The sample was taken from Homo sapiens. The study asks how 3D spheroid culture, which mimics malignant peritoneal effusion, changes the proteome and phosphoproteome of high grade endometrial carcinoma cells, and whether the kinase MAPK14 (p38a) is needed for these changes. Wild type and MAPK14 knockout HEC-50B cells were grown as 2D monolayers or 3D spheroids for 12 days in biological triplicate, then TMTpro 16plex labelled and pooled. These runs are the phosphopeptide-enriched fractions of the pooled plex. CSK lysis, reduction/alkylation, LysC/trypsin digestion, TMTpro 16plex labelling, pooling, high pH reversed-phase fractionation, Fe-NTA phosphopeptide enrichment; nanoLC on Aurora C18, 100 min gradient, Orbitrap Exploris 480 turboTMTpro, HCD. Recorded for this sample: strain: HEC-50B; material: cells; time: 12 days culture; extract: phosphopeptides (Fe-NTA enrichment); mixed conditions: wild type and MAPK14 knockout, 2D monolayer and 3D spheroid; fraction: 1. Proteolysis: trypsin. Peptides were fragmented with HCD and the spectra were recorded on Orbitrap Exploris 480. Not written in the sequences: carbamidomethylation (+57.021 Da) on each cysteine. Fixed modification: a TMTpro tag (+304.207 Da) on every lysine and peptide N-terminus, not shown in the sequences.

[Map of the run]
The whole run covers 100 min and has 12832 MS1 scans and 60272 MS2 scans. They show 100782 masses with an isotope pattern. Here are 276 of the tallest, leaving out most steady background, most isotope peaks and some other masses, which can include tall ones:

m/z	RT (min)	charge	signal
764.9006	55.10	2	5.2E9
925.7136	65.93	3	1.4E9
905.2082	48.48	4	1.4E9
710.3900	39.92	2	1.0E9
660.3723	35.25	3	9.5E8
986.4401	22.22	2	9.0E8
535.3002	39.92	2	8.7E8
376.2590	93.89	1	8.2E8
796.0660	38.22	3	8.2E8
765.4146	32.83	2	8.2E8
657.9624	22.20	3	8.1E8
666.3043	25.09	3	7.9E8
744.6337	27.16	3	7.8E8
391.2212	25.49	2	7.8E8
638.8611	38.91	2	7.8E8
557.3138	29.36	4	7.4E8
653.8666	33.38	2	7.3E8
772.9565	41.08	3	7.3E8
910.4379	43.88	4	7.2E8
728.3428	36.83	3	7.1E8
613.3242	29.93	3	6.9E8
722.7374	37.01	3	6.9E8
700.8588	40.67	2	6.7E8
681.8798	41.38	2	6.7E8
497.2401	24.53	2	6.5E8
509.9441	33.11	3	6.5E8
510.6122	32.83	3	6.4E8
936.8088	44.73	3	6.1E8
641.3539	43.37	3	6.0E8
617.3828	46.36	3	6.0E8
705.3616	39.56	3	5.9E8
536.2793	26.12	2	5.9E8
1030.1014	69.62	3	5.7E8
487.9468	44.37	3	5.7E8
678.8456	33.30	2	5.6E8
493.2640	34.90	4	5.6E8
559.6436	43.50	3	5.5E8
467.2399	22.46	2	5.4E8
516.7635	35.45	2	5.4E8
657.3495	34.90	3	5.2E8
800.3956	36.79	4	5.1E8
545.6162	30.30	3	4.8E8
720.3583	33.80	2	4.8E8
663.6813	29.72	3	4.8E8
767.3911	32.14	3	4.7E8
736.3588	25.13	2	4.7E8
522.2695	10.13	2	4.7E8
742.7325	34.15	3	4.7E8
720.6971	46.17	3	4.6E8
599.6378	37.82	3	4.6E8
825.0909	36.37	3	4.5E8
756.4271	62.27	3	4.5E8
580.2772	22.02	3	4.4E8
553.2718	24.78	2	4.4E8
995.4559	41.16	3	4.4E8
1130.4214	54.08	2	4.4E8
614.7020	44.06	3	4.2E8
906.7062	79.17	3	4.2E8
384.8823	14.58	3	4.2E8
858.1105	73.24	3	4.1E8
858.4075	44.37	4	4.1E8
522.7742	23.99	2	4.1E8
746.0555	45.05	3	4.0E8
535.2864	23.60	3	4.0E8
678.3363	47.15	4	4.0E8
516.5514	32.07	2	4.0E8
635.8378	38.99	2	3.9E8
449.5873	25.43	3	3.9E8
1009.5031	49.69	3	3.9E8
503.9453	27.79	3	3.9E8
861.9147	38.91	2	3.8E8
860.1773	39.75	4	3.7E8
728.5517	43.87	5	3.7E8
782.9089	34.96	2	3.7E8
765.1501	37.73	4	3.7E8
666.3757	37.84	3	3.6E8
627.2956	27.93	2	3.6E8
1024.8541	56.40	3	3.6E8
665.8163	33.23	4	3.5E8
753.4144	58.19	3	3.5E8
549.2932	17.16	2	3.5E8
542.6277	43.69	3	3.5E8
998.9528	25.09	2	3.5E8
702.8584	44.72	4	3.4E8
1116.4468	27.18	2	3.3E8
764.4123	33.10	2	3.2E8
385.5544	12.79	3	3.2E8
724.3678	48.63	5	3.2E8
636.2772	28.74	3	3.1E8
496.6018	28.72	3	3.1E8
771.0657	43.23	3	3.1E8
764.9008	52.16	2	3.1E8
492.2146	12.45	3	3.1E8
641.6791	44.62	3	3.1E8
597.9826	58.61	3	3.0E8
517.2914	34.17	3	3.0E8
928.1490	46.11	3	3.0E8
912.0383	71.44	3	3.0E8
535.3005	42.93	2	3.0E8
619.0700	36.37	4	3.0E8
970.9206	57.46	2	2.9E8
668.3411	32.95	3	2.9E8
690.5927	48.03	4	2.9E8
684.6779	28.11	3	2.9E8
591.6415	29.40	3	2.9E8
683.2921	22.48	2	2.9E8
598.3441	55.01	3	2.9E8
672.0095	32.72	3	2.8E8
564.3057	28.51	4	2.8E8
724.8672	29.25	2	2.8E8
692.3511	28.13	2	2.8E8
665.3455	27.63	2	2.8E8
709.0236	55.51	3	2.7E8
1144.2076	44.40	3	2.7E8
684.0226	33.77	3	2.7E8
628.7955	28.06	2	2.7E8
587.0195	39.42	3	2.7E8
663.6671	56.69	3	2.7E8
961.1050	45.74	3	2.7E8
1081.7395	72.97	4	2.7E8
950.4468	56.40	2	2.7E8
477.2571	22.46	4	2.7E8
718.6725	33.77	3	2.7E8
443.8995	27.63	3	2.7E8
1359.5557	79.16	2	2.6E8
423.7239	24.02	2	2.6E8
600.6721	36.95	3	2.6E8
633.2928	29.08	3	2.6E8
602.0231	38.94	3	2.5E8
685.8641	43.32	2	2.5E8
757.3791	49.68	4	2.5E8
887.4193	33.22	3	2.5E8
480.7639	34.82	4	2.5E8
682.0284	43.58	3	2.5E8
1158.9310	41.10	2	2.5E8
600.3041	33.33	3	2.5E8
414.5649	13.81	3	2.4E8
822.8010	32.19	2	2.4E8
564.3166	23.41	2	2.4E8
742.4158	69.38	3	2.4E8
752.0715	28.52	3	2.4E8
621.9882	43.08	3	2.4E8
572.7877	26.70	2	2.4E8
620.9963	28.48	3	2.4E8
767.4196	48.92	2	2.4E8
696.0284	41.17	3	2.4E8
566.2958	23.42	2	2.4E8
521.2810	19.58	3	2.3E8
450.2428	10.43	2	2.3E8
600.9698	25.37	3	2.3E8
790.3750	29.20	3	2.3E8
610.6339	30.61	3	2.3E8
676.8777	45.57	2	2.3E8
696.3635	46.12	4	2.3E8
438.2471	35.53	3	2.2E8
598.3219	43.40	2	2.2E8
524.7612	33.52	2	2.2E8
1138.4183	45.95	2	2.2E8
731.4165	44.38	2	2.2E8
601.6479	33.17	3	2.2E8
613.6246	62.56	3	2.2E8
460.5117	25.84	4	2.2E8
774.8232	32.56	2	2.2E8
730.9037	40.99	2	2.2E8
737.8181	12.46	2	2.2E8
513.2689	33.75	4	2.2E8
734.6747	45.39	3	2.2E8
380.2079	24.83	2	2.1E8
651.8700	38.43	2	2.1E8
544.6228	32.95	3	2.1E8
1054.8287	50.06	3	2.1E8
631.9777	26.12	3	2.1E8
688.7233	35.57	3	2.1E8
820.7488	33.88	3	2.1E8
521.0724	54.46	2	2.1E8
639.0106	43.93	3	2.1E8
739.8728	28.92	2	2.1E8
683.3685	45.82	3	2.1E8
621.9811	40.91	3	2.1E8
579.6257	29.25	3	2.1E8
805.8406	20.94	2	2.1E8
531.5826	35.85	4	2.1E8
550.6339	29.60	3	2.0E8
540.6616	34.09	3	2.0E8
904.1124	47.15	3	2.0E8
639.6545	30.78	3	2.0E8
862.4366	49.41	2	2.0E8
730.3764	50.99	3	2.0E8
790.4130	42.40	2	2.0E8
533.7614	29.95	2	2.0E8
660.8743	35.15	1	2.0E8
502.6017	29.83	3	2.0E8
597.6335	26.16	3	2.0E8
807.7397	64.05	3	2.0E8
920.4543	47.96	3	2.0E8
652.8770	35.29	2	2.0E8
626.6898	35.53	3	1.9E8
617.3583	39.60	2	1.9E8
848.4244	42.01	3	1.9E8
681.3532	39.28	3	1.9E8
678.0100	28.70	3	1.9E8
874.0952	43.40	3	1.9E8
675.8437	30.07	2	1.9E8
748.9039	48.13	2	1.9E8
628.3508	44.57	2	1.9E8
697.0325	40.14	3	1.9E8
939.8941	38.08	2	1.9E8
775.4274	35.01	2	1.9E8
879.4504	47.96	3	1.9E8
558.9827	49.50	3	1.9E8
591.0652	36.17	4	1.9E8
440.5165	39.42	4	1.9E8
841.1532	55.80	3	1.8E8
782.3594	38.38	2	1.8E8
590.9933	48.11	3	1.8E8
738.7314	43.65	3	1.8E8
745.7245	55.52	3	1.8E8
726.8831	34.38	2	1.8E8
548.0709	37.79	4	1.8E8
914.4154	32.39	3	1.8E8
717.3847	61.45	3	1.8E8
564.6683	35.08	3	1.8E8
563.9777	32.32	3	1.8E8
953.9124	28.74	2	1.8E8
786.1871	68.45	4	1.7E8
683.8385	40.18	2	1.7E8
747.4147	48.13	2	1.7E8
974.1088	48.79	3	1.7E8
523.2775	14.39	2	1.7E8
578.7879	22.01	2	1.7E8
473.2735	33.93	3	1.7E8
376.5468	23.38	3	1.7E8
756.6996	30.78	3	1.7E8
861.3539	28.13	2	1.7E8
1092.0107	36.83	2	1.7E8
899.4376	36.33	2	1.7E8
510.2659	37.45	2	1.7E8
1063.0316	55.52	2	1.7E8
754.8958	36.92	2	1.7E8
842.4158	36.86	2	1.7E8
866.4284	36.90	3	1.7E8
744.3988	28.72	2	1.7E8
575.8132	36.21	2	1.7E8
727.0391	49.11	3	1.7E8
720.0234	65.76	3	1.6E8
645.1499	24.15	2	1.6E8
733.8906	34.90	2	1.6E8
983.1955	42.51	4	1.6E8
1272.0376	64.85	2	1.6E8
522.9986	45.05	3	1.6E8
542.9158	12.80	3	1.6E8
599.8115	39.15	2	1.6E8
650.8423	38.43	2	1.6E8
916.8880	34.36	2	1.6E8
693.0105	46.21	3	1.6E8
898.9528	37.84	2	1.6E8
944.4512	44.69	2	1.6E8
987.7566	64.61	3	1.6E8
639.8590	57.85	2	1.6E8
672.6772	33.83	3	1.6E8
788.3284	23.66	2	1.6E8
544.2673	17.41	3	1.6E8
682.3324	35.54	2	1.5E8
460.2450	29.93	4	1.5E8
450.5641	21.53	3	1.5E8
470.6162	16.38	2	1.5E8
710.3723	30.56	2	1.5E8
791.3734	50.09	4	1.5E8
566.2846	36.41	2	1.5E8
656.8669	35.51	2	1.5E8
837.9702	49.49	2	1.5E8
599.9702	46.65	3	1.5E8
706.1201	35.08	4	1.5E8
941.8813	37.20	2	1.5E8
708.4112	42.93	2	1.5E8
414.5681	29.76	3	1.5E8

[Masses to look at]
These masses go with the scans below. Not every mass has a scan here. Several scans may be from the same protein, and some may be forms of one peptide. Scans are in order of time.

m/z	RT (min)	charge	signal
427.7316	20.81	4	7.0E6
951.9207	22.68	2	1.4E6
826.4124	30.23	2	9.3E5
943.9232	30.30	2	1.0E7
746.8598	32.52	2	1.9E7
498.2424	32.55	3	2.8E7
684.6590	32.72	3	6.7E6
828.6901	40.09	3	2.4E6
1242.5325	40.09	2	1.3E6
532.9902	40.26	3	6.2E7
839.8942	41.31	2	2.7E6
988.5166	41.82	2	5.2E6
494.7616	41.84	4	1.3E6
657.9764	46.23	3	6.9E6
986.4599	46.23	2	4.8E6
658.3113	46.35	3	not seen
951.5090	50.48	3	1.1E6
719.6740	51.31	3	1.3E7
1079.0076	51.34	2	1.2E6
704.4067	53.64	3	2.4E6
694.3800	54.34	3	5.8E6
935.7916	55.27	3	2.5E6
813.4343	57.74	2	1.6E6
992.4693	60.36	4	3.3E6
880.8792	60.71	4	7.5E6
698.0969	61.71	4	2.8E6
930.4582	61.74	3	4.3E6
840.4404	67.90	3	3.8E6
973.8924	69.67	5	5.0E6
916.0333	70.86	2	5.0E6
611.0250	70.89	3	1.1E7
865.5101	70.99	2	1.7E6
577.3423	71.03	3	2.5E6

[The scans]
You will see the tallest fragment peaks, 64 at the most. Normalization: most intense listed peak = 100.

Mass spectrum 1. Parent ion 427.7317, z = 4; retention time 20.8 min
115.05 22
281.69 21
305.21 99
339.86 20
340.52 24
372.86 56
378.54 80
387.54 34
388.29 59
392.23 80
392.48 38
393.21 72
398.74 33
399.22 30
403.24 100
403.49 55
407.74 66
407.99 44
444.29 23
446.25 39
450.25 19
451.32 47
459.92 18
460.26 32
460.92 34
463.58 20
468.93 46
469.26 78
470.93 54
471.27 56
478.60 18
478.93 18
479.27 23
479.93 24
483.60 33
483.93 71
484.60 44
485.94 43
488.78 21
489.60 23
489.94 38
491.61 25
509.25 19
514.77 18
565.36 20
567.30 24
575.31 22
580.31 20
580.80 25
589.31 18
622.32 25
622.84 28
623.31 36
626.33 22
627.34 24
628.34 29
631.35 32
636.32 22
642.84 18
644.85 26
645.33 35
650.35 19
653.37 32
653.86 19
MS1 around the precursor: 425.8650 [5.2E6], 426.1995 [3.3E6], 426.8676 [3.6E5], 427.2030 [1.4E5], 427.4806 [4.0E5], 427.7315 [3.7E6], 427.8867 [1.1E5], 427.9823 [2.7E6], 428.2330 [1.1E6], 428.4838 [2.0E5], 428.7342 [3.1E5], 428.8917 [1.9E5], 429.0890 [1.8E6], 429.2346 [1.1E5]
Sequence: RETS(+79.97)RENK (about even, 55%) or RET(+79.97)SRENK (less likely, 35%)
From: Protein SCAF11 (SCAF11, Q99590)
Peak labels (first sequence): 451.32 [y1], 565.36 [y2], 509.25 [y5²⁺], 575.31 [y7-H3PO4²⁺], 580.31 [b7-H3PO4²⁺], 403.24 [prec-H3PO4⁴⁺], 305.21 [intact tag], 403.49 [prec-H3PO4⁴⁺ isotope]

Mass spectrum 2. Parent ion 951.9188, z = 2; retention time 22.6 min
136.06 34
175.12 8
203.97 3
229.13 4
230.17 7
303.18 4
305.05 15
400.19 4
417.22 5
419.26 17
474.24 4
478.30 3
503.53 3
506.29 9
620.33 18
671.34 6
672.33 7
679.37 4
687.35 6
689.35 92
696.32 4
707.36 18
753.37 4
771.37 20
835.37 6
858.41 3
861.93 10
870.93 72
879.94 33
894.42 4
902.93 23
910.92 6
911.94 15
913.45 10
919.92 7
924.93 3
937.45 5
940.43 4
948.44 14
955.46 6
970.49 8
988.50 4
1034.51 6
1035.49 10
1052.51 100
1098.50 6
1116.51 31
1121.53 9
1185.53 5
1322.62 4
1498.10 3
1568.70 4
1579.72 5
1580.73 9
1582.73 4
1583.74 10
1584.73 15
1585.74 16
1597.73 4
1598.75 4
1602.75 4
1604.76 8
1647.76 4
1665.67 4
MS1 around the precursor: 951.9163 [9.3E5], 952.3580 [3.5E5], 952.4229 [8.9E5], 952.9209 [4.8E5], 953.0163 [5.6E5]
Sequence: NSNSPPS(+79.97)PSSM(+15.99)NQR (about even, 60%) or NSNS(+79.97)PPSPSSM(+15.99)NQR (less likely, 25%) or NSNSPPSPS(+79.97)SM(+15.99)NQR (less likely, 10%)
From: Interferon regulatory factor 2-binding protein 2 (IRF2BP2, Q7Z5L9)
Peak labels (first sequence): 175.12 [y1], 303.18 [y2], 417.22 [y3], 835.37 [y7], 419.26 [b1], 506.29 [b2], 620.33 [b3], 707.36 [b4], 400.19 [y3-NH3], 771.37 [y7-CH4SO], 1098.50 [y10-H3PO4], 1185.53 [y11-H3PO4], 689.35 [b4-H2O], 970.49 [b7-H3PO4], 478.30 [a2], 679.37 [a4], 902.93 [prec-H3PO4²⁺], 919.92 [prec-CH4SO²⁺]

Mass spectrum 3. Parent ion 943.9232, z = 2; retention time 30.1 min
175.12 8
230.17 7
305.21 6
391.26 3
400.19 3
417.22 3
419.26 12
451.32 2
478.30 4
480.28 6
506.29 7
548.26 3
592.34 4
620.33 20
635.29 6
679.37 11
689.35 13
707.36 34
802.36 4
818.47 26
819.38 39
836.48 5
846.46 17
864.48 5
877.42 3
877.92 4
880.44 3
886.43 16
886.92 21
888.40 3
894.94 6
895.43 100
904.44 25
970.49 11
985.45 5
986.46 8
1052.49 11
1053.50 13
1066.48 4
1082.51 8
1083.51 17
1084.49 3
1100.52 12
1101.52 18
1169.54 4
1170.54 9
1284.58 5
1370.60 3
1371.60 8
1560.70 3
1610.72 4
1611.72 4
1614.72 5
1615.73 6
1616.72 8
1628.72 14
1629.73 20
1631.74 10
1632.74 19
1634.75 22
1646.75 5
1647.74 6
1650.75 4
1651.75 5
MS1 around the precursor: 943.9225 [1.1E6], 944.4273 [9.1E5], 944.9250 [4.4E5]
Sequence: NSNSPPS(+79.97)PSSMNQR (highly likely, 95%) or NSNS(+79.97)PPSPSSMNQR (less likely, 5%)
From: Interferon regulatory factor 2-binding protein 2 (IRF2BP2, Q7Z5L9)
Peak labels (first sequence): 175.12 [y1], 417.22 [y3], 548.26 [y4], 635.29 [y5], 819.38 [y7], 419.26 [b1], 506.29 [b2], 620.33 [b3], 707.36 [b4], 400.19 [y3-NH3], 802.36 [y7-NH3], 888.40 [y8-H3PO4], 985.45 [y9-H3PO4], 1082.51 [y10-H3PO4], 1169.54 [y11-H3PO4], 1370.60 [y13-H3PO4], 689.35 [b4-H2O], 970.49 [b7-H3PO4], 391.26 [a1], 478.30 [a2], 592.34 [a3], 679.37 [a4], 894.94 [prec-H3PO4²⁺], 305.21 [intact tag]

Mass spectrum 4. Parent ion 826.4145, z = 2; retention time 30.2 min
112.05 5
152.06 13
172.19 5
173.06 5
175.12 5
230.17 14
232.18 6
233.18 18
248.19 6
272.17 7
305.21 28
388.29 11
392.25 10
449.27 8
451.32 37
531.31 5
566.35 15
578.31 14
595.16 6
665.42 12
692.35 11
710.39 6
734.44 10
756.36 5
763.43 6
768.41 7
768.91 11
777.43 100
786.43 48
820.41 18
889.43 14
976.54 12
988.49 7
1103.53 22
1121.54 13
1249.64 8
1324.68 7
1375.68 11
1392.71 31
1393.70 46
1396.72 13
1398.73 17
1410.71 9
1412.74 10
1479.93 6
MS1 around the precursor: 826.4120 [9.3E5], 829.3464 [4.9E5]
Sequence: SGENQS(+79.97)VDK (almost certain, 99%)
From: FMR1-interacting protein NUFIP2 (NUFIP2, Q7Z417)
Peak labels: 451.32 [y1], 566.35 [y2], 665.42 [y3], 392.25 [b1], 449.27 [b2], 578.31 [b3], 692.35 [b4], 820.41 [b5], 734.44 [y4-H3PO4], 976.54 [y6-H3PO4], 889.43 [b6-H3PO4], 1103.53 [b8-H3PO4], 777.43 [prec-H3PO4²⁺], 305.21 [intact tag]

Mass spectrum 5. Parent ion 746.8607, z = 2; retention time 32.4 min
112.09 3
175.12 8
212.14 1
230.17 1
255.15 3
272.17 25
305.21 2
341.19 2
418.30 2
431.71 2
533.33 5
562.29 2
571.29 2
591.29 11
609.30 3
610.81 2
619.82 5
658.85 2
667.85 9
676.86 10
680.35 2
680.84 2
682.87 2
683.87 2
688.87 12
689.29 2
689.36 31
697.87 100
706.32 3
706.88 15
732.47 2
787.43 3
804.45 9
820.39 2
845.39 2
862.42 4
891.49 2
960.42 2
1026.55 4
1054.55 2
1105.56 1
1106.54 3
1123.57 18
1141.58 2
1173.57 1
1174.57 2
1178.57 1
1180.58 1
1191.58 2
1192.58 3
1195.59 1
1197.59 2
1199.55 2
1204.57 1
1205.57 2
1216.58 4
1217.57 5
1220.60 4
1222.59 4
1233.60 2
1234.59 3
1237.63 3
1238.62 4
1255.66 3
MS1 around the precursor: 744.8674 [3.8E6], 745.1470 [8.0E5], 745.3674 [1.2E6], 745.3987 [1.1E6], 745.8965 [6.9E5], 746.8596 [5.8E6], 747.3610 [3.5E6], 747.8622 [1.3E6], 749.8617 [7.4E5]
Sequence: IDRDSYS(+79.97)PR (almost certain, 99%)
From: Protein SCAF11 (SCAF11, Q99590)
Peak labels: 175.12 [y1], 272.17 [y2], 418.30 [b1], 533.33 [b2], 804.45 [b4], 891.49 [b5], 1054.55 [b6], 255.15 [y2-NH3], 341.19 [y3-H3PO4], 591.29 [y5-H3PO4], 706.32 [y6-H3PO4], 862.42 [y7-H3PO4], 431.71 [y7-H3PO4²⁺], 787.43 [b4-NH3], 1123.57 [b7-H3PO4], 562.29 [b7-H3PO4²⁺], 610.81 [b8-H3PO4²⁺], 1026.55 [a6], 697.87 [prec-H3PO4²⁺], 112.09 [imm(R-NH3)], 305.21 [intact tag]

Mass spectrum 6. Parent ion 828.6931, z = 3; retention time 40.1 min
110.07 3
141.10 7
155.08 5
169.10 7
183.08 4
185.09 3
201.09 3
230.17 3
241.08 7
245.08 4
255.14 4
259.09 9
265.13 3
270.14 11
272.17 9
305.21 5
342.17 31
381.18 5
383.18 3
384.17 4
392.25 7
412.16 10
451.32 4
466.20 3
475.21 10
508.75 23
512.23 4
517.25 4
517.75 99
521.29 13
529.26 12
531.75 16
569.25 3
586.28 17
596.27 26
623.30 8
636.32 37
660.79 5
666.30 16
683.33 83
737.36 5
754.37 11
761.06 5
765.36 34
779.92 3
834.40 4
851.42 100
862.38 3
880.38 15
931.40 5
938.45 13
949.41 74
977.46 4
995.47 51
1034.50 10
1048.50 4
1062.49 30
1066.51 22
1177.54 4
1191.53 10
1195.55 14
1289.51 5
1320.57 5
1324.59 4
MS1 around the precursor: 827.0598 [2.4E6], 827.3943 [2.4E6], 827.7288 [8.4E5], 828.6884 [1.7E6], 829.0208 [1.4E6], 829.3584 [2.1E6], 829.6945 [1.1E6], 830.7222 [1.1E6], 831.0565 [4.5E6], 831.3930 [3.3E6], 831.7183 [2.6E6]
Sequence: SEDEDS(+79.97)LEEAGSPAPGPCPR (almost certain, 99%)
From: Kelch domain-containing protein 4 (KLHDC4, Q8TBB5)
Peak labels: 272.17 [y2], 529.26 [y4], 265.13 [y4²⁺], 586.28 [y5], 683.33 [y6], 342.17 [y6²⁺], 754.37 [y7], 851.42 [y8], 938.45 [y9], 995.47 [y10], 1066.51 [y11], 1195.55 [y12], 1324.59 [y13], 392.25 [b1], 521.29 [b2], 636.32 [b3], 765.36 [b4], 880.38 [b5], 1289.51 [b8], 255.14 [y2-NH3], 512.23 [y4-NH3], 569.25 [y5-NH3], 666.30 [y6-NH3], 834.40 [y8-NH3], 977.46 [y10-H2O], 1048.50 [y11-H2O], 1177.54 [y12-H2O], 862.38 [b5-H2O], 949.41 [b6-H3PO4], 1062.49 [b7-H3PO4], 1191.53 [b8-H3PO4], 1320.57 [b9-H3PO4], 737.36 [a4], 141.10 [internal-PA-CO], 155.08 [internal-PG], 169.10 [internal-PA], 183.08 [internal-EA-H2O], 185.09 [internal-SP], 201.09 [internal-EA], 241.08 [internal-EE-H2O], 245.08 [internal-ED], 259.09 [internal-EE], 412.16 [internal-PGPC], 305.21 [intact tag]

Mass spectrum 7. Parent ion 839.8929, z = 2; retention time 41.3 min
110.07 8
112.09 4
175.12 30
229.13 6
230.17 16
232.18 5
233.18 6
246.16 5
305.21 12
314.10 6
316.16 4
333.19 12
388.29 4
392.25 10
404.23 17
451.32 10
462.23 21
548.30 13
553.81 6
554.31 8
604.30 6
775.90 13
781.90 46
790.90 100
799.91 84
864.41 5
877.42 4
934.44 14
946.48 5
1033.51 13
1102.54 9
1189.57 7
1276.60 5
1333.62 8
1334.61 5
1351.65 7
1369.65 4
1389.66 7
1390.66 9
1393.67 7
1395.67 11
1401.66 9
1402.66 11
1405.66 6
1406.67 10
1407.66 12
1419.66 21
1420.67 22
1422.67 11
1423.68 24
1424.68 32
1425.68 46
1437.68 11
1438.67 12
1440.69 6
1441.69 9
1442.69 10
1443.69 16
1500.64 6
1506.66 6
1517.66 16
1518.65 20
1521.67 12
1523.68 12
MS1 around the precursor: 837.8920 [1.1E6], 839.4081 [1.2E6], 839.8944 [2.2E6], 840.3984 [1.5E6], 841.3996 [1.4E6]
Sequence: SSS(+79.97)VGCLAEASAR (highly likely, 85%) or SS(+79.97)SVGCLAEASAR (less likely, 15%)
From: Transcription factor HIVEP3 (HIVEP3, Q5T1R4)
Peak labels (first sequence): 175.12 [y1], 246.16 [y2], 333.19 [y3], 404.23 [y4], 604.30 [y6], 877.42 [y8], 934.44 [y9], 1033.51 [y10], 392.25 [b1], 229.13 [y2-NH3], 316.16 [y3-NH3], 1102.54 [y11-H3PO4], 1189.57 [y12-H3PO4], 548.30 [b3-H3PO4], 864.41 [b6-H3PO4], 790.90 [prec-H3PO4²⁺], 112.09 [imm(R-NH3)], 305.21 [intact tag]

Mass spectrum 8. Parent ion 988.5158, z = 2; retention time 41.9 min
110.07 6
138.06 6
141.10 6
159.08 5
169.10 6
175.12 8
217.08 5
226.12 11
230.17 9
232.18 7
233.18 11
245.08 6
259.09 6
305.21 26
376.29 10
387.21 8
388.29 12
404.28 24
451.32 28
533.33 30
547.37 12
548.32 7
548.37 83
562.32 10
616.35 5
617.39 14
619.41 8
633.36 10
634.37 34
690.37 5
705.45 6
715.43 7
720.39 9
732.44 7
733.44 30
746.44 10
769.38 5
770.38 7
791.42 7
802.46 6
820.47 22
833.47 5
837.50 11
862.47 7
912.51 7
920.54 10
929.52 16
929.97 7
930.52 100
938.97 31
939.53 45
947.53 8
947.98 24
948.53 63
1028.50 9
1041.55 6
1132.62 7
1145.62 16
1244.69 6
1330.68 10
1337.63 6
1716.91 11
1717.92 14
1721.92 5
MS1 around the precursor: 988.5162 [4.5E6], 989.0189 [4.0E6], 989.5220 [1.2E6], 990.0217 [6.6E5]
Sequence: VETVSQPSES(+79.97)PK (almost certain, 99%)
From: Protein SCAF11 (SCAF11, Q99590)
Peak labels: 451.32 [y1], 548.37 [y2], 1028.50 [y6], 404.28 [b1], 533.33 [b2], 634.37 [b3], 733.44 [b4], 820.47 [b5], 948.53 [b6], 1132.62 [b8], 617.39 [y3-H3PO4], 746.44 [y4-H3PO4], 833.47 [y5-H3PO4], 1145.62 [y8-H3PO4], 715.43 [b4-H2O], 802.46 [b5-H2O], 930.52 [b6-H2O], 1330.68 [b10-H3PO4], 376.29 [a1], 705.45 [a4], 920.54 [a6], 939.53 [prec-H3PO4²⁺], 217.08 [internal-SE], 226.12 [internal-QP], 305.21 [intact tag]

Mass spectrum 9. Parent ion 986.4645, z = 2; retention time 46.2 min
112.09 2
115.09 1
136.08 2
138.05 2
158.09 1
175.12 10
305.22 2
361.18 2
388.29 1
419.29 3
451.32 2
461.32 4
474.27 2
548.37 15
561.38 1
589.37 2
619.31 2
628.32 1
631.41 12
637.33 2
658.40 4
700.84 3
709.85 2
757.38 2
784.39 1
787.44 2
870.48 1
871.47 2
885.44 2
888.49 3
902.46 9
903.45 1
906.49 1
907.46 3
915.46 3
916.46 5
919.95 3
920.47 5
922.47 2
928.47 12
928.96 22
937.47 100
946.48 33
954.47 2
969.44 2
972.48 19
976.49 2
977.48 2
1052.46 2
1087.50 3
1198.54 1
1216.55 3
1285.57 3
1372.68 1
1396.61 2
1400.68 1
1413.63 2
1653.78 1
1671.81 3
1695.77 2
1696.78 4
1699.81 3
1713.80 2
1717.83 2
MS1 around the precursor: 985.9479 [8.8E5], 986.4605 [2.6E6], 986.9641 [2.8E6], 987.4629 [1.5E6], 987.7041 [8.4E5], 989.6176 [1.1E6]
Sequence: RQS(+79.97)EDSTFYLGER (almost certain, 98%)
From: Ceruloplasmin (CP, P00450)
Peak labels: 175.12 [y1], 361.18 [y3], 474.27 [y4], 637.33 [y5], 784.39 [y6], 885.44 [y7], 972.48 [y8], 1087.50 [y9], 1216.55 [y10], 461.32 [b1], 589.37 [b2], 158.09 [y1-NH3], 619.31 [y5-H2O], 954.47 [y8-H2O], 1198.54 [y10-H2O], 1285.57 [y11-H3PO4], 1413.63 [y12-H3PO4], 658.40 [b3-H3PO4], 787.44 [b4-H3PO4], 902.46 [b5-H3PO4], 1400.68 [b9-H3PO4], 700.84 [b9-H3PO4²⁺], 757.38 [b10-H3PO4²⁺], 1699.81 [b12-H3PO4], 561.38 [a2], 937.47 [prec-H3PO4²⁺], 112.09 [imm(R-NH3)], 136.08 [imm(Y)], 305.22 [intact tag]

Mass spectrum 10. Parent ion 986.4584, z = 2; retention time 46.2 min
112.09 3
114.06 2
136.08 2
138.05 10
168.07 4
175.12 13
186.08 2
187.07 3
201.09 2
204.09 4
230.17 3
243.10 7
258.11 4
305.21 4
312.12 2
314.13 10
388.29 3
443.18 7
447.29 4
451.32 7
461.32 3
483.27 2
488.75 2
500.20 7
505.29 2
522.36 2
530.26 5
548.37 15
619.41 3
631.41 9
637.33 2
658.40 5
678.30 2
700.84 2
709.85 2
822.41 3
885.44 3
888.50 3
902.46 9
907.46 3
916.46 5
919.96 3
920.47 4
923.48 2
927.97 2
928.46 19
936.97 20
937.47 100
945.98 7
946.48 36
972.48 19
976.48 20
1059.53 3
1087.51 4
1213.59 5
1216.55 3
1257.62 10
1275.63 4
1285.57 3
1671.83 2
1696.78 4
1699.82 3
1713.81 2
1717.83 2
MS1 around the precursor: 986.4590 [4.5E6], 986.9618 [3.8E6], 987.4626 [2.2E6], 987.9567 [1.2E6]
Same precursor as scan 9 and at about the same time. Recurring here: scan 9's b1, y1, y5, y7, y8, y9 and y10.
Sequence: RQS(+79.97)EDSTFYLGER (almost certain, 99%)
From: Ceruloplasmin (CP, P00450)
Peak labels: 175.12 [y1], 637.33 [y5], 885.44 [y7], 972.48 [y8], 1087.51 [y9], 1216.55 [y10], 461.32 [b1], 1285.57 [y11-H3PO4], 658.40 [b3-H3PO4], 902.46 [b5-H3PO4], 700.84 [b9-H3PO4²⁺], 1699.82 [b12-H3PO4], 937.47 [prec-H3PO4²⁺], 112.09 [imm(R-NH3)], 136.08 [imm(Y)], 305.21 [intact tag]

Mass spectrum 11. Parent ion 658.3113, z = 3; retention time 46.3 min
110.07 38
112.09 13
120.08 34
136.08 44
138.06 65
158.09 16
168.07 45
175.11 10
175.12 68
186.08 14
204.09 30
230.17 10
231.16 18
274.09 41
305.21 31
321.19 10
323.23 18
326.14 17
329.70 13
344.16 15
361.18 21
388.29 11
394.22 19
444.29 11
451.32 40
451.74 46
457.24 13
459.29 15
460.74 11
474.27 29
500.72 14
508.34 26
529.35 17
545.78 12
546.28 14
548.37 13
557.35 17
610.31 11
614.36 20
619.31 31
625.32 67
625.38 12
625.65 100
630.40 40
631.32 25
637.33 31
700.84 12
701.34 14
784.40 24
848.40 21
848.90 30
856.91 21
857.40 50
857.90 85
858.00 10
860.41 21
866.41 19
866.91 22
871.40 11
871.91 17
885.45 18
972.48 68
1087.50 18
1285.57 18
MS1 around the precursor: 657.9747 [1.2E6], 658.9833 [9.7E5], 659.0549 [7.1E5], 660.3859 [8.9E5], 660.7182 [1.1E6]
Sequence: RQS(+79.97)EDSTFYLGER picked at isotope +1 (almost certain, 99%)
From: Ceruloplasmin (CP, P00450)
Peak labels: 175.12 [y1], 361.18 [y3], 474.27 [y4], 637.33 [y5], 784.40 [y6], 885.45 [y7], 972.48 [y8], 1087.50 [y9], 231.16 [b1²⁺], 500.72 [b5²⁺], 158.09 [y1-NH3], 344.16 [y3-NH3], 457.24 [y4-NH3], 1285.57 [y11-H3PO4], 329.70 [b3-H3PO4²⁺], 394.22 [b4-H3PO4²⁺], 451.74 [b5-H3PO4²⁺], 545.78 [b7-H3PO4²⁺], 700.84 [b9-H3PO4²⁺], 625.32 [prec-H3PO4³⁺], 112.09 [imm(R-NH3)], 120.08 [imm(F)], 136.08 [imm(Y)], 305.21 [intact tag], 546.28 [b7-H3PO4²⁺ isotope], 625.65 [prec-H3PO4³⁺ isotope], 701.34 [b9-H3PO4²⁺ isotope]

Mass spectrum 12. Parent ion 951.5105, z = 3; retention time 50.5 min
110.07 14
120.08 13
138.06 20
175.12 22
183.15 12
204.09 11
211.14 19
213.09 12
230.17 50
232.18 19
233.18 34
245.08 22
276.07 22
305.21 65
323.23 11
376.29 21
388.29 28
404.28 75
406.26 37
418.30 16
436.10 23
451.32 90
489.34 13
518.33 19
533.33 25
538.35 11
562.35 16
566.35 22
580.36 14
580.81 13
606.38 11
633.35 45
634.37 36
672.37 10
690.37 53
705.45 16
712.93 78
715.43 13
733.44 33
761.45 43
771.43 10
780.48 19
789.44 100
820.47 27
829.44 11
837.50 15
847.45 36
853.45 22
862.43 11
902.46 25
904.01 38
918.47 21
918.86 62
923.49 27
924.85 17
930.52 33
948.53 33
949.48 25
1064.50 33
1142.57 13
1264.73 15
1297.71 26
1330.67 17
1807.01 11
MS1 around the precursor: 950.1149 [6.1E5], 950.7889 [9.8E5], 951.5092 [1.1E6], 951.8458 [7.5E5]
Compared with scan 8, the neutral mass is about 876.49 Da heavier. Recurring here: that scan's b1, b2, b3, b4, b5, b6 and y1.
Sequence: VETVSQPSES(+79.97)PKDTIDK (more likely than not, 75%) or VETVSQPS(+79.97)ESPKDTIDK (less likely, 25%)
From: Protein SCAF11 (SCAF11, Q99590)
Peak labels (first sequence): 451.32 [y1], 566.35 [y2], 780.48 [y4], 712.93 [y7²⁺], 404.28 [b1], 533.33 [b2], 634.37 [b3], 733.44 [b4], 820.47 [b5], 948.53 [b6], 1807.01 [y11-H3PO4], 904.01 [y11-H3PO4²⁺], 715.43 [b4-H2O], 930.52 [b6-H2O], 1330.67 [b10-H3PO4], 376.29 [a1], 606.38 [a3], 705.45 [a4], 918.86 [prec-H3PO4³⁺], 305.21 [intact tag]

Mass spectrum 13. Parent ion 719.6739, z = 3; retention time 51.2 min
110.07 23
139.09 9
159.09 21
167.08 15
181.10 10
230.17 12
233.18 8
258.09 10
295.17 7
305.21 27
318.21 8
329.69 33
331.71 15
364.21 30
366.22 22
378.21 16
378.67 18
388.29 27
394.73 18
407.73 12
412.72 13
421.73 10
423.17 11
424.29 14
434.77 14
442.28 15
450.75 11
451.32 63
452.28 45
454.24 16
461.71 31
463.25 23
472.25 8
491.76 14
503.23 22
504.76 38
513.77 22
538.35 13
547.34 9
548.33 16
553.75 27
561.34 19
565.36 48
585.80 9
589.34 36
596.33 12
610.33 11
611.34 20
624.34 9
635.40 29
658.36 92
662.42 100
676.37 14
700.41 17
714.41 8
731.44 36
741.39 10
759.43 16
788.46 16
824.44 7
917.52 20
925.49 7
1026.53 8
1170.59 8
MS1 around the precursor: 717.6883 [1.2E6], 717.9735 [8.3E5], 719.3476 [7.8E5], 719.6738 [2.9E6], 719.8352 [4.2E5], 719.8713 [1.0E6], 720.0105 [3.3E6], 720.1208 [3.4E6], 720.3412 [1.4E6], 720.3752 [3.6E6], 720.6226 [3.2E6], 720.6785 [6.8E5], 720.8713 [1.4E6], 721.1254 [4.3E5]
Sequence: FHS(+79.97)PSTTWS(+79.97)PNK (almost certain, 98%)
From: Protein SCAF11 (SCAF11, Q99590)
Peak labels: 451.32 [y1], 565.36 [y2], 662.42 [y3], 331.71 [y3²⁺], 452.28 [b1], 589.34 [b2], 295.17 [b2²⁺], 378.67 [b3²⁺], 548.33 [y2-NH3], 731.44 [y4-H3PO4], 366.22 [y4-H3PO4²⁺], 917.52 [y5-H3PO4], 658.36 [b3-H3PO4], 329.69 [b3-H3PO4²⁺], 378.21 [b4-H3PO4²⁺], 421.73 [b5-H3PO4²⁺], 461.71 [b5-H2O²⁺], 472.25 [b6-H3PO4²⁺], 424.29 [a1], 561.34 [a2], 110.07 [imm(H)], 159.09 [imm(W)], 305.21 [intact tag]

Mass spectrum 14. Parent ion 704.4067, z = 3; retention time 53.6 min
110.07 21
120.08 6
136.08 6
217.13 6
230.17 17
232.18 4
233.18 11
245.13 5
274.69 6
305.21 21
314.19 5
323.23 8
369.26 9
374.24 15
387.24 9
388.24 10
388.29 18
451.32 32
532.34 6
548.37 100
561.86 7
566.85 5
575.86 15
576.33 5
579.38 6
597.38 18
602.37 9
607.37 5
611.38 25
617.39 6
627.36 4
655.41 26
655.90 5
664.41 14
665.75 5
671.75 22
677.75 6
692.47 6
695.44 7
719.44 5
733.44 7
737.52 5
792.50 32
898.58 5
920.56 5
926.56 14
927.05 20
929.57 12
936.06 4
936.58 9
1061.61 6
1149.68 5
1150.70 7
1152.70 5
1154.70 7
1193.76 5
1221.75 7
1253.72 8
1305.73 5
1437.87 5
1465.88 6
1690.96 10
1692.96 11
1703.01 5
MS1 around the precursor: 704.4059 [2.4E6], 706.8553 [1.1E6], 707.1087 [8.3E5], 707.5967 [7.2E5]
Sequence: KIS(+79.97)SGSAPFPK (about even, 45%) or KISS(+79.97)GSAPFPK (about even, 45%) or KISSGS(+79.97)APFPK (less likely, 5%)
From: Protein sprouty homolog 3 (SPRY3, O43610)
Peak labels (first sequence): 451.32 [y1], 548.37 [y2], 274.69 [y2²⁺], 695.44 [y3], 792.50 [y4], 737.52 [b1], 369.26 [b1²⁺], 388.24 [y4-NH3²⁺], 532.34 [b5-H3PO4²⁺], 1150.70 [b6-H3PO4], 575.86 [b6-H3PO4²⁺], 1221.75 [b7-H3PO4], 611.38 [b7-H3PO4²⁺], 1465.88 [b9-H3PO4], 733.44 [b9-H3PO4²⁺], 671.75 [prec-H3PO4³⁺], 217.13 [internal-PF-CO], 245.13 [internal-PF], 120.08 [imm(F)], 305.21 [intact tag]

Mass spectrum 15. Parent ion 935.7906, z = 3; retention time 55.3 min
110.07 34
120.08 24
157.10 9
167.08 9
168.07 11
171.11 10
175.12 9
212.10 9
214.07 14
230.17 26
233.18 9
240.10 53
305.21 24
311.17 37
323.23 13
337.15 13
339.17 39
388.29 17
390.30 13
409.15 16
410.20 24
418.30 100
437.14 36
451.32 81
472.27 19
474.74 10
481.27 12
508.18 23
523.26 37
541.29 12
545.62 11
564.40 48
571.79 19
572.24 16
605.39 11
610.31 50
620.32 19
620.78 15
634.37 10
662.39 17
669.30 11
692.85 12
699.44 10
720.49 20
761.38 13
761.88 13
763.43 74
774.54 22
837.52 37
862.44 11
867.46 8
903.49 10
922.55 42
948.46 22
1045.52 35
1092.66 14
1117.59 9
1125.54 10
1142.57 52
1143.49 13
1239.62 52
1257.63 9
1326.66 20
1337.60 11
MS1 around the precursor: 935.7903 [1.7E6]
Sequence: IPM(+15.99)TPTSSFVSPPPPTAS(+79.97)PHSNR (highly likely, 85%) or IPM(+15.99)TPTSSFVSPPPPT(+79.97)ASPHSNR (less likely, 5%)
From: Interferon regulatory factor 2-binding protein 2 (IRF2BP2, Q7Z5L9)
Peak labels (first sequence): 175.12 [y1], 610.31 [y5], 1143.49 [y10], 572.24 [y10²⁺], 620.78 [y11²⁺], 1337.60 [y12], 669.30 [y12²⁺], 418.30 [b1], 662.39 [b3], 763.43 [b4], 948.46 [y9-H3PO4], 474.74 [y9-H3PO4²⁺], 1045.52 [y10-H3PO4], 523.26 [y10-H3PO4²⁺], 1142.57 [y11-H3PO4], 571.79 [y11-H3PO4²⁺], 1239.62 [y12-H3PO4], 620.32 [y12-H3PO4²⁺], 1326.66 [y13-H3PO4], 699.44 [b4-CH4SO], 1117.59 [b8-H2O], 390.30 [a1], 437.14 [internal-PTAS(+79.97)], 110.07 [imm(H)], 120.08 [imm(F)], 305.21 [intact tag]

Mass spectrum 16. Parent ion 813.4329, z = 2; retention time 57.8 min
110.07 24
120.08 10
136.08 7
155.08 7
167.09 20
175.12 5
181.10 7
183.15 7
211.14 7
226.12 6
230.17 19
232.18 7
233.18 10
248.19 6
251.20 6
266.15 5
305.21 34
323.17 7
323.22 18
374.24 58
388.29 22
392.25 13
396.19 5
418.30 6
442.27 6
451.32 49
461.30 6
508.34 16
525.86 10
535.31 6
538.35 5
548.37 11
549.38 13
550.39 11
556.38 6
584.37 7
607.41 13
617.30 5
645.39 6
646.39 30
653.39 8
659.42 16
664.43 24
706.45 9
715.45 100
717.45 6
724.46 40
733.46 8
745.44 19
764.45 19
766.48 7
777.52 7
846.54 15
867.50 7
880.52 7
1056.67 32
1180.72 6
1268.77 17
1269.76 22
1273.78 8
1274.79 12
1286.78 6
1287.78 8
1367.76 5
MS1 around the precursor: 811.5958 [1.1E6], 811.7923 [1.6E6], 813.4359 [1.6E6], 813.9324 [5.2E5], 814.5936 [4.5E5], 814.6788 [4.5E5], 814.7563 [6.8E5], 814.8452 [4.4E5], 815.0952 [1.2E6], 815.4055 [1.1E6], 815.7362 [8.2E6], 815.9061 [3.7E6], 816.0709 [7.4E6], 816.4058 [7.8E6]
Sequence: no peptide assigned

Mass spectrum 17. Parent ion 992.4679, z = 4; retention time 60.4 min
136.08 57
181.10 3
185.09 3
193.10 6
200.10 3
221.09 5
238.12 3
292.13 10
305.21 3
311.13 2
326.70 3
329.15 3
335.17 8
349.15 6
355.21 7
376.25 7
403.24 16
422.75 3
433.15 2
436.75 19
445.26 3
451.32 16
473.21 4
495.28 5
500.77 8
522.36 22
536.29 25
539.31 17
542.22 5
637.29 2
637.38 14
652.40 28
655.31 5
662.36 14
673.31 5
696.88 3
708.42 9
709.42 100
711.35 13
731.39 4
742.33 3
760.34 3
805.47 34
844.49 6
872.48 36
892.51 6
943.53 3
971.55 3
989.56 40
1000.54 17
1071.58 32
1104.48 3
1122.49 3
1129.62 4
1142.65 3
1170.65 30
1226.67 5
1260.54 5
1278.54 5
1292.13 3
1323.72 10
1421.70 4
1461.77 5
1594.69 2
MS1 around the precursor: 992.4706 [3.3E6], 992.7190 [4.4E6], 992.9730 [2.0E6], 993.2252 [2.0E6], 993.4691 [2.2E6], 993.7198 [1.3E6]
Sequence: AYLGYQAVPSGSSGSLSTSSSSS(+79.97)PPGT(+79.97)PSPADAK (less likely, 20%) or AYLGYQAVPS(+79.97)GSSGSLSTSSSSSPPGT(+79.97)PSPADAK (less likely, 10%) or AYLGYQAVPSGS(+79.97)SGSLSTSSSSSPPGT(+79.97)PSPADAK (less likely, 10%) or AYLGYQAVPSGSSGS(+79.97)LSTSSSSSPPGT(+79.97)PSPADAK (less likely, 10%) or another sequence or form (about even, 50%)
From: CCAAT/enhancer-binding protein beta (CEBPB, P17676), if the peptide is right
Peak labels (first sequence): 451.32 [y1], 522.36 [y2], 637.38 [y3], 708.42 [y4], 805.47 [y5], 403.24 [y5²⁺], 892.51 [y6], 989.56 [y7], 495.28 [y7²⁺], 1421.70 [y11], 711.35 [y11²⁺], 376.25 [b1], 539.31 [b2], 652.40 [b3], 709.42 [b4], 872.48 [b5], 1000.54 [b6], 1071.58 [b7], 1170.65 [b8], 971.55 [y7-H2O], 1129.62 [y9-H3PO4], 1226.67 [y10-H3PO4], 1323.72 [y11-H3PO4], 662.36 [y11-H3PO4²⁺], 844.49 [a5], 1142.65 [a8], 185.09 [internal-PS], 193.10 [internal-GY-CO], 200.10 [internal-QA], 221.09 [internal-GY], 292.13 [internal-YQ], 329.15 [internal-PSGS], 349.15 [internal-GYQ], 433.15 [internal-PPGT(+79.97)], 136.08 [imm(Y)], 305.21 [intact tag]

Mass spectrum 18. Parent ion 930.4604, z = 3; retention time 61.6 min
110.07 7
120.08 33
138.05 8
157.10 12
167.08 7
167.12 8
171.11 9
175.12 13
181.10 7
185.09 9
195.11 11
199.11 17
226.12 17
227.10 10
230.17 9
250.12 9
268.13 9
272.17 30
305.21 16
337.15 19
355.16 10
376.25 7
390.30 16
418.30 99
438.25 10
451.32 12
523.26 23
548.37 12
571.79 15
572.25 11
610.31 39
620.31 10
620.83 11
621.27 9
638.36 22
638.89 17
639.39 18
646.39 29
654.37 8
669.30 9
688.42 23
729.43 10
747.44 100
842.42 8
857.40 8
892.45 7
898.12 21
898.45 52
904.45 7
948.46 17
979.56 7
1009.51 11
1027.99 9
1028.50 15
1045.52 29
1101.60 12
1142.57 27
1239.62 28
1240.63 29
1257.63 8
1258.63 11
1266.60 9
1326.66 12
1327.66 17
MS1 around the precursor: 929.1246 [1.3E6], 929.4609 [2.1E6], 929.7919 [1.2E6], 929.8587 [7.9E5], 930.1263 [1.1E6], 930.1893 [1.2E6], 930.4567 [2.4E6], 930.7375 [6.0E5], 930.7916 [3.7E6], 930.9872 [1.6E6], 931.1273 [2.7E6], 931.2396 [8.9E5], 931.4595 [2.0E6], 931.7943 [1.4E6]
Relative to scan 15, the neutral mass is about 15.99 Da lighter. The peaks in common include scan 15's b1, y1, y5, y10²⁺ and y12²⁺. Moved by the same mass: that scan's b3 to 646.39, b4 to 747.44.
Sequence: IPMTPTSSFVSPPPPTAS(+79.97)PHSNR (highly likely, 85%) or IPMTPTSSFVSPPPPT(+79.97)ASPHSNR (less likely, 5%)
From: Interferon regulatory factor 2-binding protein 2 (IRF2BP2, Q7Z5L9)
Peak labels (first sequence): 175.12 [y1], 610.31 [y5], 572.25 [y10²⁺], 669.30 [y12²⁺], 418.30 [b1], 646.39 [b3], 747.44 [b4], 948.46 [y9-H3PO4], 1045.52 [y10-H3PO4], 523.26 [y10-H3PO4²⁺], 1142.57 [y11-H3PO4], 571.79 [y11-H3PO4²⁺], 1239.62 [y12-H3PO4], 620.31 [y12-H3PO4²⁺], 1326.66 [y13-H3PO4], 729.43 [b4-H2O], 1101.60 [b8-H2O], 390.30 [a1], 157.10 [internal-SP-CO], 167.08 [internal-SP-H2O], 167.12 [internal-PP-CO], 171.11 [internal-TP-CO], 181.10 [internal-TP-H2O], 185.09 [internal-SP], 195.11 [internal-PP], 199.11 [internal-TP], 110.07 [imm(H)], 120.08 [imm(F)], 305.21 [intact tag], 1240.63 [y12-H3PO4 isotope], 1327.66 [y13-H3PO4 isotope]

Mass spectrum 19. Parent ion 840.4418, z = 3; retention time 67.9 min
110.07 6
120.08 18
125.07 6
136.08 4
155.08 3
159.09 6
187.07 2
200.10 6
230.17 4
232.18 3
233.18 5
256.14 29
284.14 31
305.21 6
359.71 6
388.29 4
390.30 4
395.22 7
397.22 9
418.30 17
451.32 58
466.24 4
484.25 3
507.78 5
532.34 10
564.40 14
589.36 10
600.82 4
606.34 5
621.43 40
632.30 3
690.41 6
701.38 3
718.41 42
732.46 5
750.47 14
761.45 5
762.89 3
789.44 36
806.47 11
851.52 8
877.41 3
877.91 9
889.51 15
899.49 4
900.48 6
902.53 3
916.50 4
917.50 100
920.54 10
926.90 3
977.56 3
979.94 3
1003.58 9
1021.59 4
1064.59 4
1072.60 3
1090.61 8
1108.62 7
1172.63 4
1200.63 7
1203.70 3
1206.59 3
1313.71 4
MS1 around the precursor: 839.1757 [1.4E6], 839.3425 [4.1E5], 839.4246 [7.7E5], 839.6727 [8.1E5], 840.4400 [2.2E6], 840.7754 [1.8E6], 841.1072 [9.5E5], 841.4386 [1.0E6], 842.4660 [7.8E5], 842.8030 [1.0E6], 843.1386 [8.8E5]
Sequence: INGEAQPWLSTS(+79.97)TEGLK (more likely than not, 70%) or INGEAQPWLS(+79.97)TSTEGLK (less likely, 15%) or INGEAQPWLST(+79.97)STEGLK (less likely, 15%)
From: Interferon regulatory factor 2-binding protein 2 (IRF2BP2, Q7Z5L9)
Peak labels (first sequence): 451.32 [y1], 564.40 [y2], 621.43 [y3], 750.47 [y4], 851.52 [y5], 1206.59 [y8], 418.30 [b1], 532.34 [b2], 589.36 [b3], 718.41 [b4], 789.44 [b5], 917.50 [b6], 1200.63 [b8], 1313.71 [b9], 732.46 [y4-H2O], 920.54 [y6-H3PO4], 1021.59 [y7-H3PO4], 1108.62 [y8-H3PO4], 701.38 [b4-NH3], 899.49 [b6-H2O], 900.48 [b6-NH3], 390.30 [a1], 690.41 [a4], 761.45 [a5], 889.51 [a6], 1172.63 [a8], 187.07 [internal-GE], 200.10 [internal-AQ], 256.14 [internal-PW-CO], 284.14 [internal-PW], 397.22 [internal-PWL], 484.25 [internal-PWLS], 159.09 [imm(W)], 305.21 [intact tag]

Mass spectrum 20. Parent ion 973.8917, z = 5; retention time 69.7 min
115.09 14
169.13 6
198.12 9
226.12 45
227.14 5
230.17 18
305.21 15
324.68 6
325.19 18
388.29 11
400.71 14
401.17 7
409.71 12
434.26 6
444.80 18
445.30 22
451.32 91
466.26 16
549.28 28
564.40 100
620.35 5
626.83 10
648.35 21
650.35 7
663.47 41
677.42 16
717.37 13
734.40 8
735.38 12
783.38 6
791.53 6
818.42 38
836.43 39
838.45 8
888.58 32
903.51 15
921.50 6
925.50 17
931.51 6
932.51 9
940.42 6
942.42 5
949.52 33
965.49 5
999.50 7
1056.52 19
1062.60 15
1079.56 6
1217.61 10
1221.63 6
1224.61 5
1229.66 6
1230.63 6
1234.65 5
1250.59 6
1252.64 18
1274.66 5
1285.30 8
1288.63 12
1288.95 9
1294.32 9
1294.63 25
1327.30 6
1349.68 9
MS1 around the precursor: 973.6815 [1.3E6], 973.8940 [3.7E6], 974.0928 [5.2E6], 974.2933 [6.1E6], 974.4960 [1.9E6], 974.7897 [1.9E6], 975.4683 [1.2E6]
Sequence: EDVSTLIGDDLAS(+79.97)CKDETDESSKEETEPQVLK picked at isotope +1 (less likely, 25%) or EDVSTLIGDDLASCKDETDES(+79.97)SKEETEPQVLK picked at isotope +1 (less likely, 20%) or EDVSTLIGDDLASCKDETDESS(+79.97)KEETEPQVLK picked at isotope +1 (less likely, 20%) or EDVSTLIGDDLASCKDETDESSKEET(+79.97)EPQVLK picked at isotope +1 (less likely, 15%) or another sequence or form (less likely, 20%)
From: tRNA (guanine(6)-N(2))-methyltransferase THUMP3 (THUMPD3, Q9BV44), if the peptide is right
Peak labels (first sequence): 451.32 [y1], 564.40 [y2], 663.47 [y3], 791.53 [y4], 888.58 [y5], 444.80 [y5²⁺], 434.26 [b1], 549.28 [b2], 648.35 [b3], 735.38 [b4], 836.43 [b5], 949.52 [b6], 1062.60 [b7], 1234.65 [b9], 1349.68 [b10], 717.37 [b4-H2O], 818.42 [b5-H2O], 931.51 [b6-H2O], 620.35 [a3], 198.12 [internal-PQ-CO], 226.12 [internal-PQ], 325.19 [internal-PQV], 401.17 [internal-IGDD], 305.21 [intact tag], 445.30 [y5²⁺ isotope], 932.51 [b6-H2O isotope]

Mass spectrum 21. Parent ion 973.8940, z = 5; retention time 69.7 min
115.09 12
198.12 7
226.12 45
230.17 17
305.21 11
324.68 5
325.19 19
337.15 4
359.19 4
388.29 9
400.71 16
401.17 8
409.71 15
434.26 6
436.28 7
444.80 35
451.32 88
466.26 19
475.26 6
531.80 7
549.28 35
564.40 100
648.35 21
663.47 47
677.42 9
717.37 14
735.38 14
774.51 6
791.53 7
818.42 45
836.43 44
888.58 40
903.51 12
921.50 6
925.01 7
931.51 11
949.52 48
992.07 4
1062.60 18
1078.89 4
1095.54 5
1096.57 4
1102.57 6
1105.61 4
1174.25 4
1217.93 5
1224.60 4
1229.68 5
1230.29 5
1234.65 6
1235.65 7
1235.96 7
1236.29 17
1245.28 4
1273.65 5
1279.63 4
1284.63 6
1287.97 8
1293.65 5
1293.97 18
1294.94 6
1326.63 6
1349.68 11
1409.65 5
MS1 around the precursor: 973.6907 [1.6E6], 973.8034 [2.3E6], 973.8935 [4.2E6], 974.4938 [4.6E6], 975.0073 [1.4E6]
Sequence: EDVSTLIGDDLAS(+79.97)CKDETDESSKEETEPQVLK picked at isotope +1 (less likely, 20%) or EDVSTLIGDDLASCKDETDES(+79.97)SKEETEPQVLK picked at isotope +1 (less likely, 20%) or EDVSTLIGDDLASCKDETDESS(+79.97)KEETEPQVLK picked at isotope +1 (less likely, 20%) or EDVSTLIGDDLASCKDETDESSKEET(+79.97)EPQVLK picked at isotope +1 (less likely, 15%) or another sequence or form (less likely, 25%)
From: tRNA (guanine(6)-N(2))-methyltransferase THUMP3 (THUMPD3, Q9BV44), if the peptide is right
Peak labels (first sequence): 451.32 [y1], 564.40 [y2], 663.47 [y3], 791.53 [y4], 888.58 [y5], 444.80 [y5²⁺], 992.07 [y12²⁺], 434.26 [b1], 549.28 [b2], 648.35 [b3], 735.38 [b4], 836.43 [b5], 949.52 [b6], 1062.60 [b7], 1234.65 [b9], 1349.68 [b10], 774.51 [y4-NH3], 436.28 [y5-NH3²⁺], 717.37 [b4-H2O], 818.42 [b5-H2O], 931.51 [b6-H2O], 198.12 [internal-PQ-CO], 226.12 [internal-PQ], 325.19 [internal-PQV], 401.17 [internal-IGDD], 305.21 [intact tag], 1235.65 [b9 isotope]

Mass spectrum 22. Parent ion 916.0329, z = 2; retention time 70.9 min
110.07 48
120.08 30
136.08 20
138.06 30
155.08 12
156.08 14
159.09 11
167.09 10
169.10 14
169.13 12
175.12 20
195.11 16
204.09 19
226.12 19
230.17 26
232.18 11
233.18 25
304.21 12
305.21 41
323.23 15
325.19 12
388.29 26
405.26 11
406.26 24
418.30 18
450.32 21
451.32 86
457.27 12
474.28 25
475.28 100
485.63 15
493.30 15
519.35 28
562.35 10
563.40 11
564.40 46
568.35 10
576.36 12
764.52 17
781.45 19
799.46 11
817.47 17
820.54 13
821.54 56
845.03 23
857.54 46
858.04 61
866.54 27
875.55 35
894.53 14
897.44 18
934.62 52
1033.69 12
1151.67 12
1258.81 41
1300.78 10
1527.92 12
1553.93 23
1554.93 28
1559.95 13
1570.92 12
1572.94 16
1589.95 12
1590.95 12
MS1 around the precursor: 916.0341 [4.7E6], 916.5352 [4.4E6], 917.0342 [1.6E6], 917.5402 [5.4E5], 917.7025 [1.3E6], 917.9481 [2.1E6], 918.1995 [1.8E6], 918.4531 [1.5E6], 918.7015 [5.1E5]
Sequence: TS(+79.97)PQVLGSILK (almost certain, 99%)
From: FMR1-interacting protein NUFIP2 (NUFIP2, Q7Z417)
Peak labels: 451.32 [y1], 564.40 [y2], 764.52 [y4], 821.54 [y5], 934.62 [y6], 1033.69 [y7], 1258.81 [y9], 406.26 [b1], 897.44 [b5], 475.28 [b2-H3PO4], 799.46 [b5-H3PO4], 325.19 [internal-PQV], 305.21 [intact tag]

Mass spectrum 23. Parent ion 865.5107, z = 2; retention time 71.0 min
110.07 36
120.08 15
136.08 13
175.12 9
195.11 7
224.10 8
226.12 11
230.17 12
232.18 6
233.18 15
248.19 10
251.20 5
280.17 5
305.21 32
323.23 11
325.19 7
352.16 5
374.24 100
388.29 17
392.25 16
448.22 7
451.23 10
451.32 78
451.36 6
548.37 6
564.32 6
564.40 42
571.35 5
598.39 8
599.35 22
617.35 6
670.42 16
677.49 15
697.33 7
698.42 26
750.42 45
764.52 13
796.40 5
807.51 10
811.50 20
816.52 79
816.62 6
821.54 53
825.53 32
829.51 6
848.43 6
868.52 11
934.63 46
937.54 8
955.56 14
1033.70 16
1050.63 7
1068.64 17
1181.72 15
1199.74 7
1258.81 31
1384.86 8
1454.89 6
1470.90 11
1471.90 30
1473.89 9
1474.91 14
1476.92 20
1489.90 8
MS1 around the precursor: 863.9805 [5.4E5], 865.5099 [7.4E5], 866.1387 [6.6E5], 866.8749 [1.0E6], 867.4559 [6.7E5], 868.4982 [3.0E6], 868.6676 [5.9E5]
Against scan 22, the neutral mass is about 101.04 Da lighter. Shared peaks include that scan's y1, y2, y4, y5, y6, y7 and y9. Moved by the same mass: scan 22's b5 to 796.40 (b4 here).
Sequence: S(+79.97)PQVLGSILK (almost certain, 99%)
From: FMR1-interacting protein NUFIP2 (NUFIP2, Q7Z417)
Peak labels: 451.32 [y1], 564.40 [y2], 677.49 [y3], 764.52 [y4], 821.54 [y5], 934.63 [y6], 1033.70 [y7], 1258.81 [y9], 697.33 [b3], 796.40 [b4], 599.35 [b3-H3PO4], 698.42 [b4-H3PO4], 811.50 [b5-H3PO4], 868.52 [b6-H3PO4], 955.56 [b7-H3PO4], 1068.64 [b8-H3PO4], 1181.72 [b9-H3PO4], 816.52 [prec-H3PO4²⁺], 226.12 [internal-PQ], 325.19 [internal-PQV], 305.21 [intact tag]

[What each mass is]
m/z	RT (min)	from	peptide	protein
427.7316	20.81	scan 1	RETS(+79.97)RENK (site uncertain)	SCAF11
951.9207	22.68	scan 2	NSNSPPS(+79.97)PSSM(+15.99)NQR (site uncertain)	IRF2BP2
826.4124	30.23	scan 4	SGENQS(+79.97)VDK	NUFIP2
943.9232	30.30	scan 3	NSNSPPS(+79.97)PSSMNQR (site uncertain)	IRF2BP2
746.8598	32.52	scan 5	IDRDSYS(+79.97)PR	SCAF11
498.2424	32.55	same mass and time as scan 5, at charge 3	IDRDSYS(+79.97)PR	SCAF11
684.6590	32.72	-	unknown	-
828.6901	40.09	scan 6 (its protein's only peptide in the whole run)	SEDEDS(+79.97)LEEAGSPAPGPCPR	KLHDC4 (rests on one peptide)
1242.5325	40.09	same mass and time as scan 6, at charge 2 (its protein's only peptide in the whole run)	SEDEDS(+79.97)LEEAGSPAPGPCPR	KLHDC4 (rests on one peptide)
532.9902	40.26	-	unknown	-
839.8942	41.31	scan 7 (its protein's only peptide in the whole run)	SSS(+79.97)VGCLAEASAR (site uncertain)	HIVEP3 (rests on one peptide)
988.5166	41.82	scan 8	VETVSQPSES(+79.97)PK	SCAF11
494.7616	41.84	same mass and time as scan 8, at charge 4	VETVSQPSES(+79.97)PK	SCAF11
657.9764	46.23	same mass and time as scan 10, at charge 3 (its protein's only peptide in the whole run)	RQS(+79.97)EDSTFYLGER	CP (rests on one peptide)
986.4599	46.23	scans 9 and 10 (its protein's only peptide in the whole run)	RQS(+79.97)EDSTFYLGER	CP (rests on one peptide)
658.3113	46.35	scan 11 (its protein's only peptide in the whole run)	RQS(+79.97)EDSTFYLGER picked at isotope +1	CP (rests on one peptide)
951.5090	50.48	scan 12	VETVSQPSES(+79.97)PKDTIDK (site uncertain)	SCAF11
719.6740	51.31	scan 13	FHS(+79.97)PSTTWS(+79.97)PNK	SCAF11
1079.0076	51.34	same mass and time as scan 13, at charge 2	FHS(+79.97)PSTTWS(+79.97)PNK	SCAF11
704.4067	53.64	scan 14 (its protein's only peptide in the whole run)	KIS(+79.97)SGSAPFPK (site uncertain)	SPRY3 (rests on one peptide)
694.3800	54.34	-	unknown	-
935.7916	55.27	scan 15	IPM(+15.99)TPTSSFVSPPPPTAS(+79.97)PHSNR (site uncertain)	IRF2BP2
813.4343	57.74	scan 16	unknown	-
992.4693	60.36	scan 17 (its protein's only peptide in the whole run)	AYLGYQAVPSGSSGSLSTSSSSS(+79.97)PPGT(+79.97)PSPADAK (only a guess)	CEBPB, if the peptide is right (rests on one peptide)
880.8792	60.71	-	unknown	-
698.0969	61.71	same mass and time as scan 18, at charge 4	IPMTPTSSFVSPPPPTAS(+79.97)PHSNR (site uncertain)	IRF2BP2
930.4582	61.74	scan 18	IPMTPTSSFVSPPPPTAS(+79.97)PHSNR (site uncertain)	IRF2BP2
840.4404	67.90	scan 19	INGEAQPWLSTS(+79.97)TEGLK (site uncertain)	IRF2BP2
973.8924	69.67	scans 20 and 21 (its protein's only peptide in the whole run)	EDVSTLIGDDLAS(+79.97)CKDETDESSKEETEPQVLK picked at isotope +1 (only a guess)	THUMPD3, if the peptide is right (rests on one peptide)
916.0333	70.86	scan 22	TS(+79.97)PQVLGSILK	NUFIP2
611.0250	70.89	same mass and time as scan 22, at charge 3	TS(+79.97)PQVLGSILK	NUFIP2
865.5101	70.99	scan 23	S(+79.97)PQVLGSILK	NUFIP2
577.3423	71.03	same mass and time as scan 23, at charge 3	S(+79.97)PQVLGSILK	NUFIP2

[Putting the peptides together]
- Scans 1, 5, 8, 12 and 13: 5 peptides of Protein SCAF11 (SCAF11, Q99590). These scans cover residues 767-783, 794-805, 885-892 and 957-965 of its 1463 residues.
- Scans 2, 3, 15, 18 and 19: 3 peptides of Interferon regulatory factor 2-binding protein 2 (IRF2BP2, Q7Z5L9). These scans cover residues 372-411 and 454-467 of its 587 residues.
- Scans 4, 22 and 23: 3 peptides of FMR1-interacting protein NUFIP2 (NUFIP2, Q7Z417). These scans cover residues 172-180 and 571-581 of its 695 residues.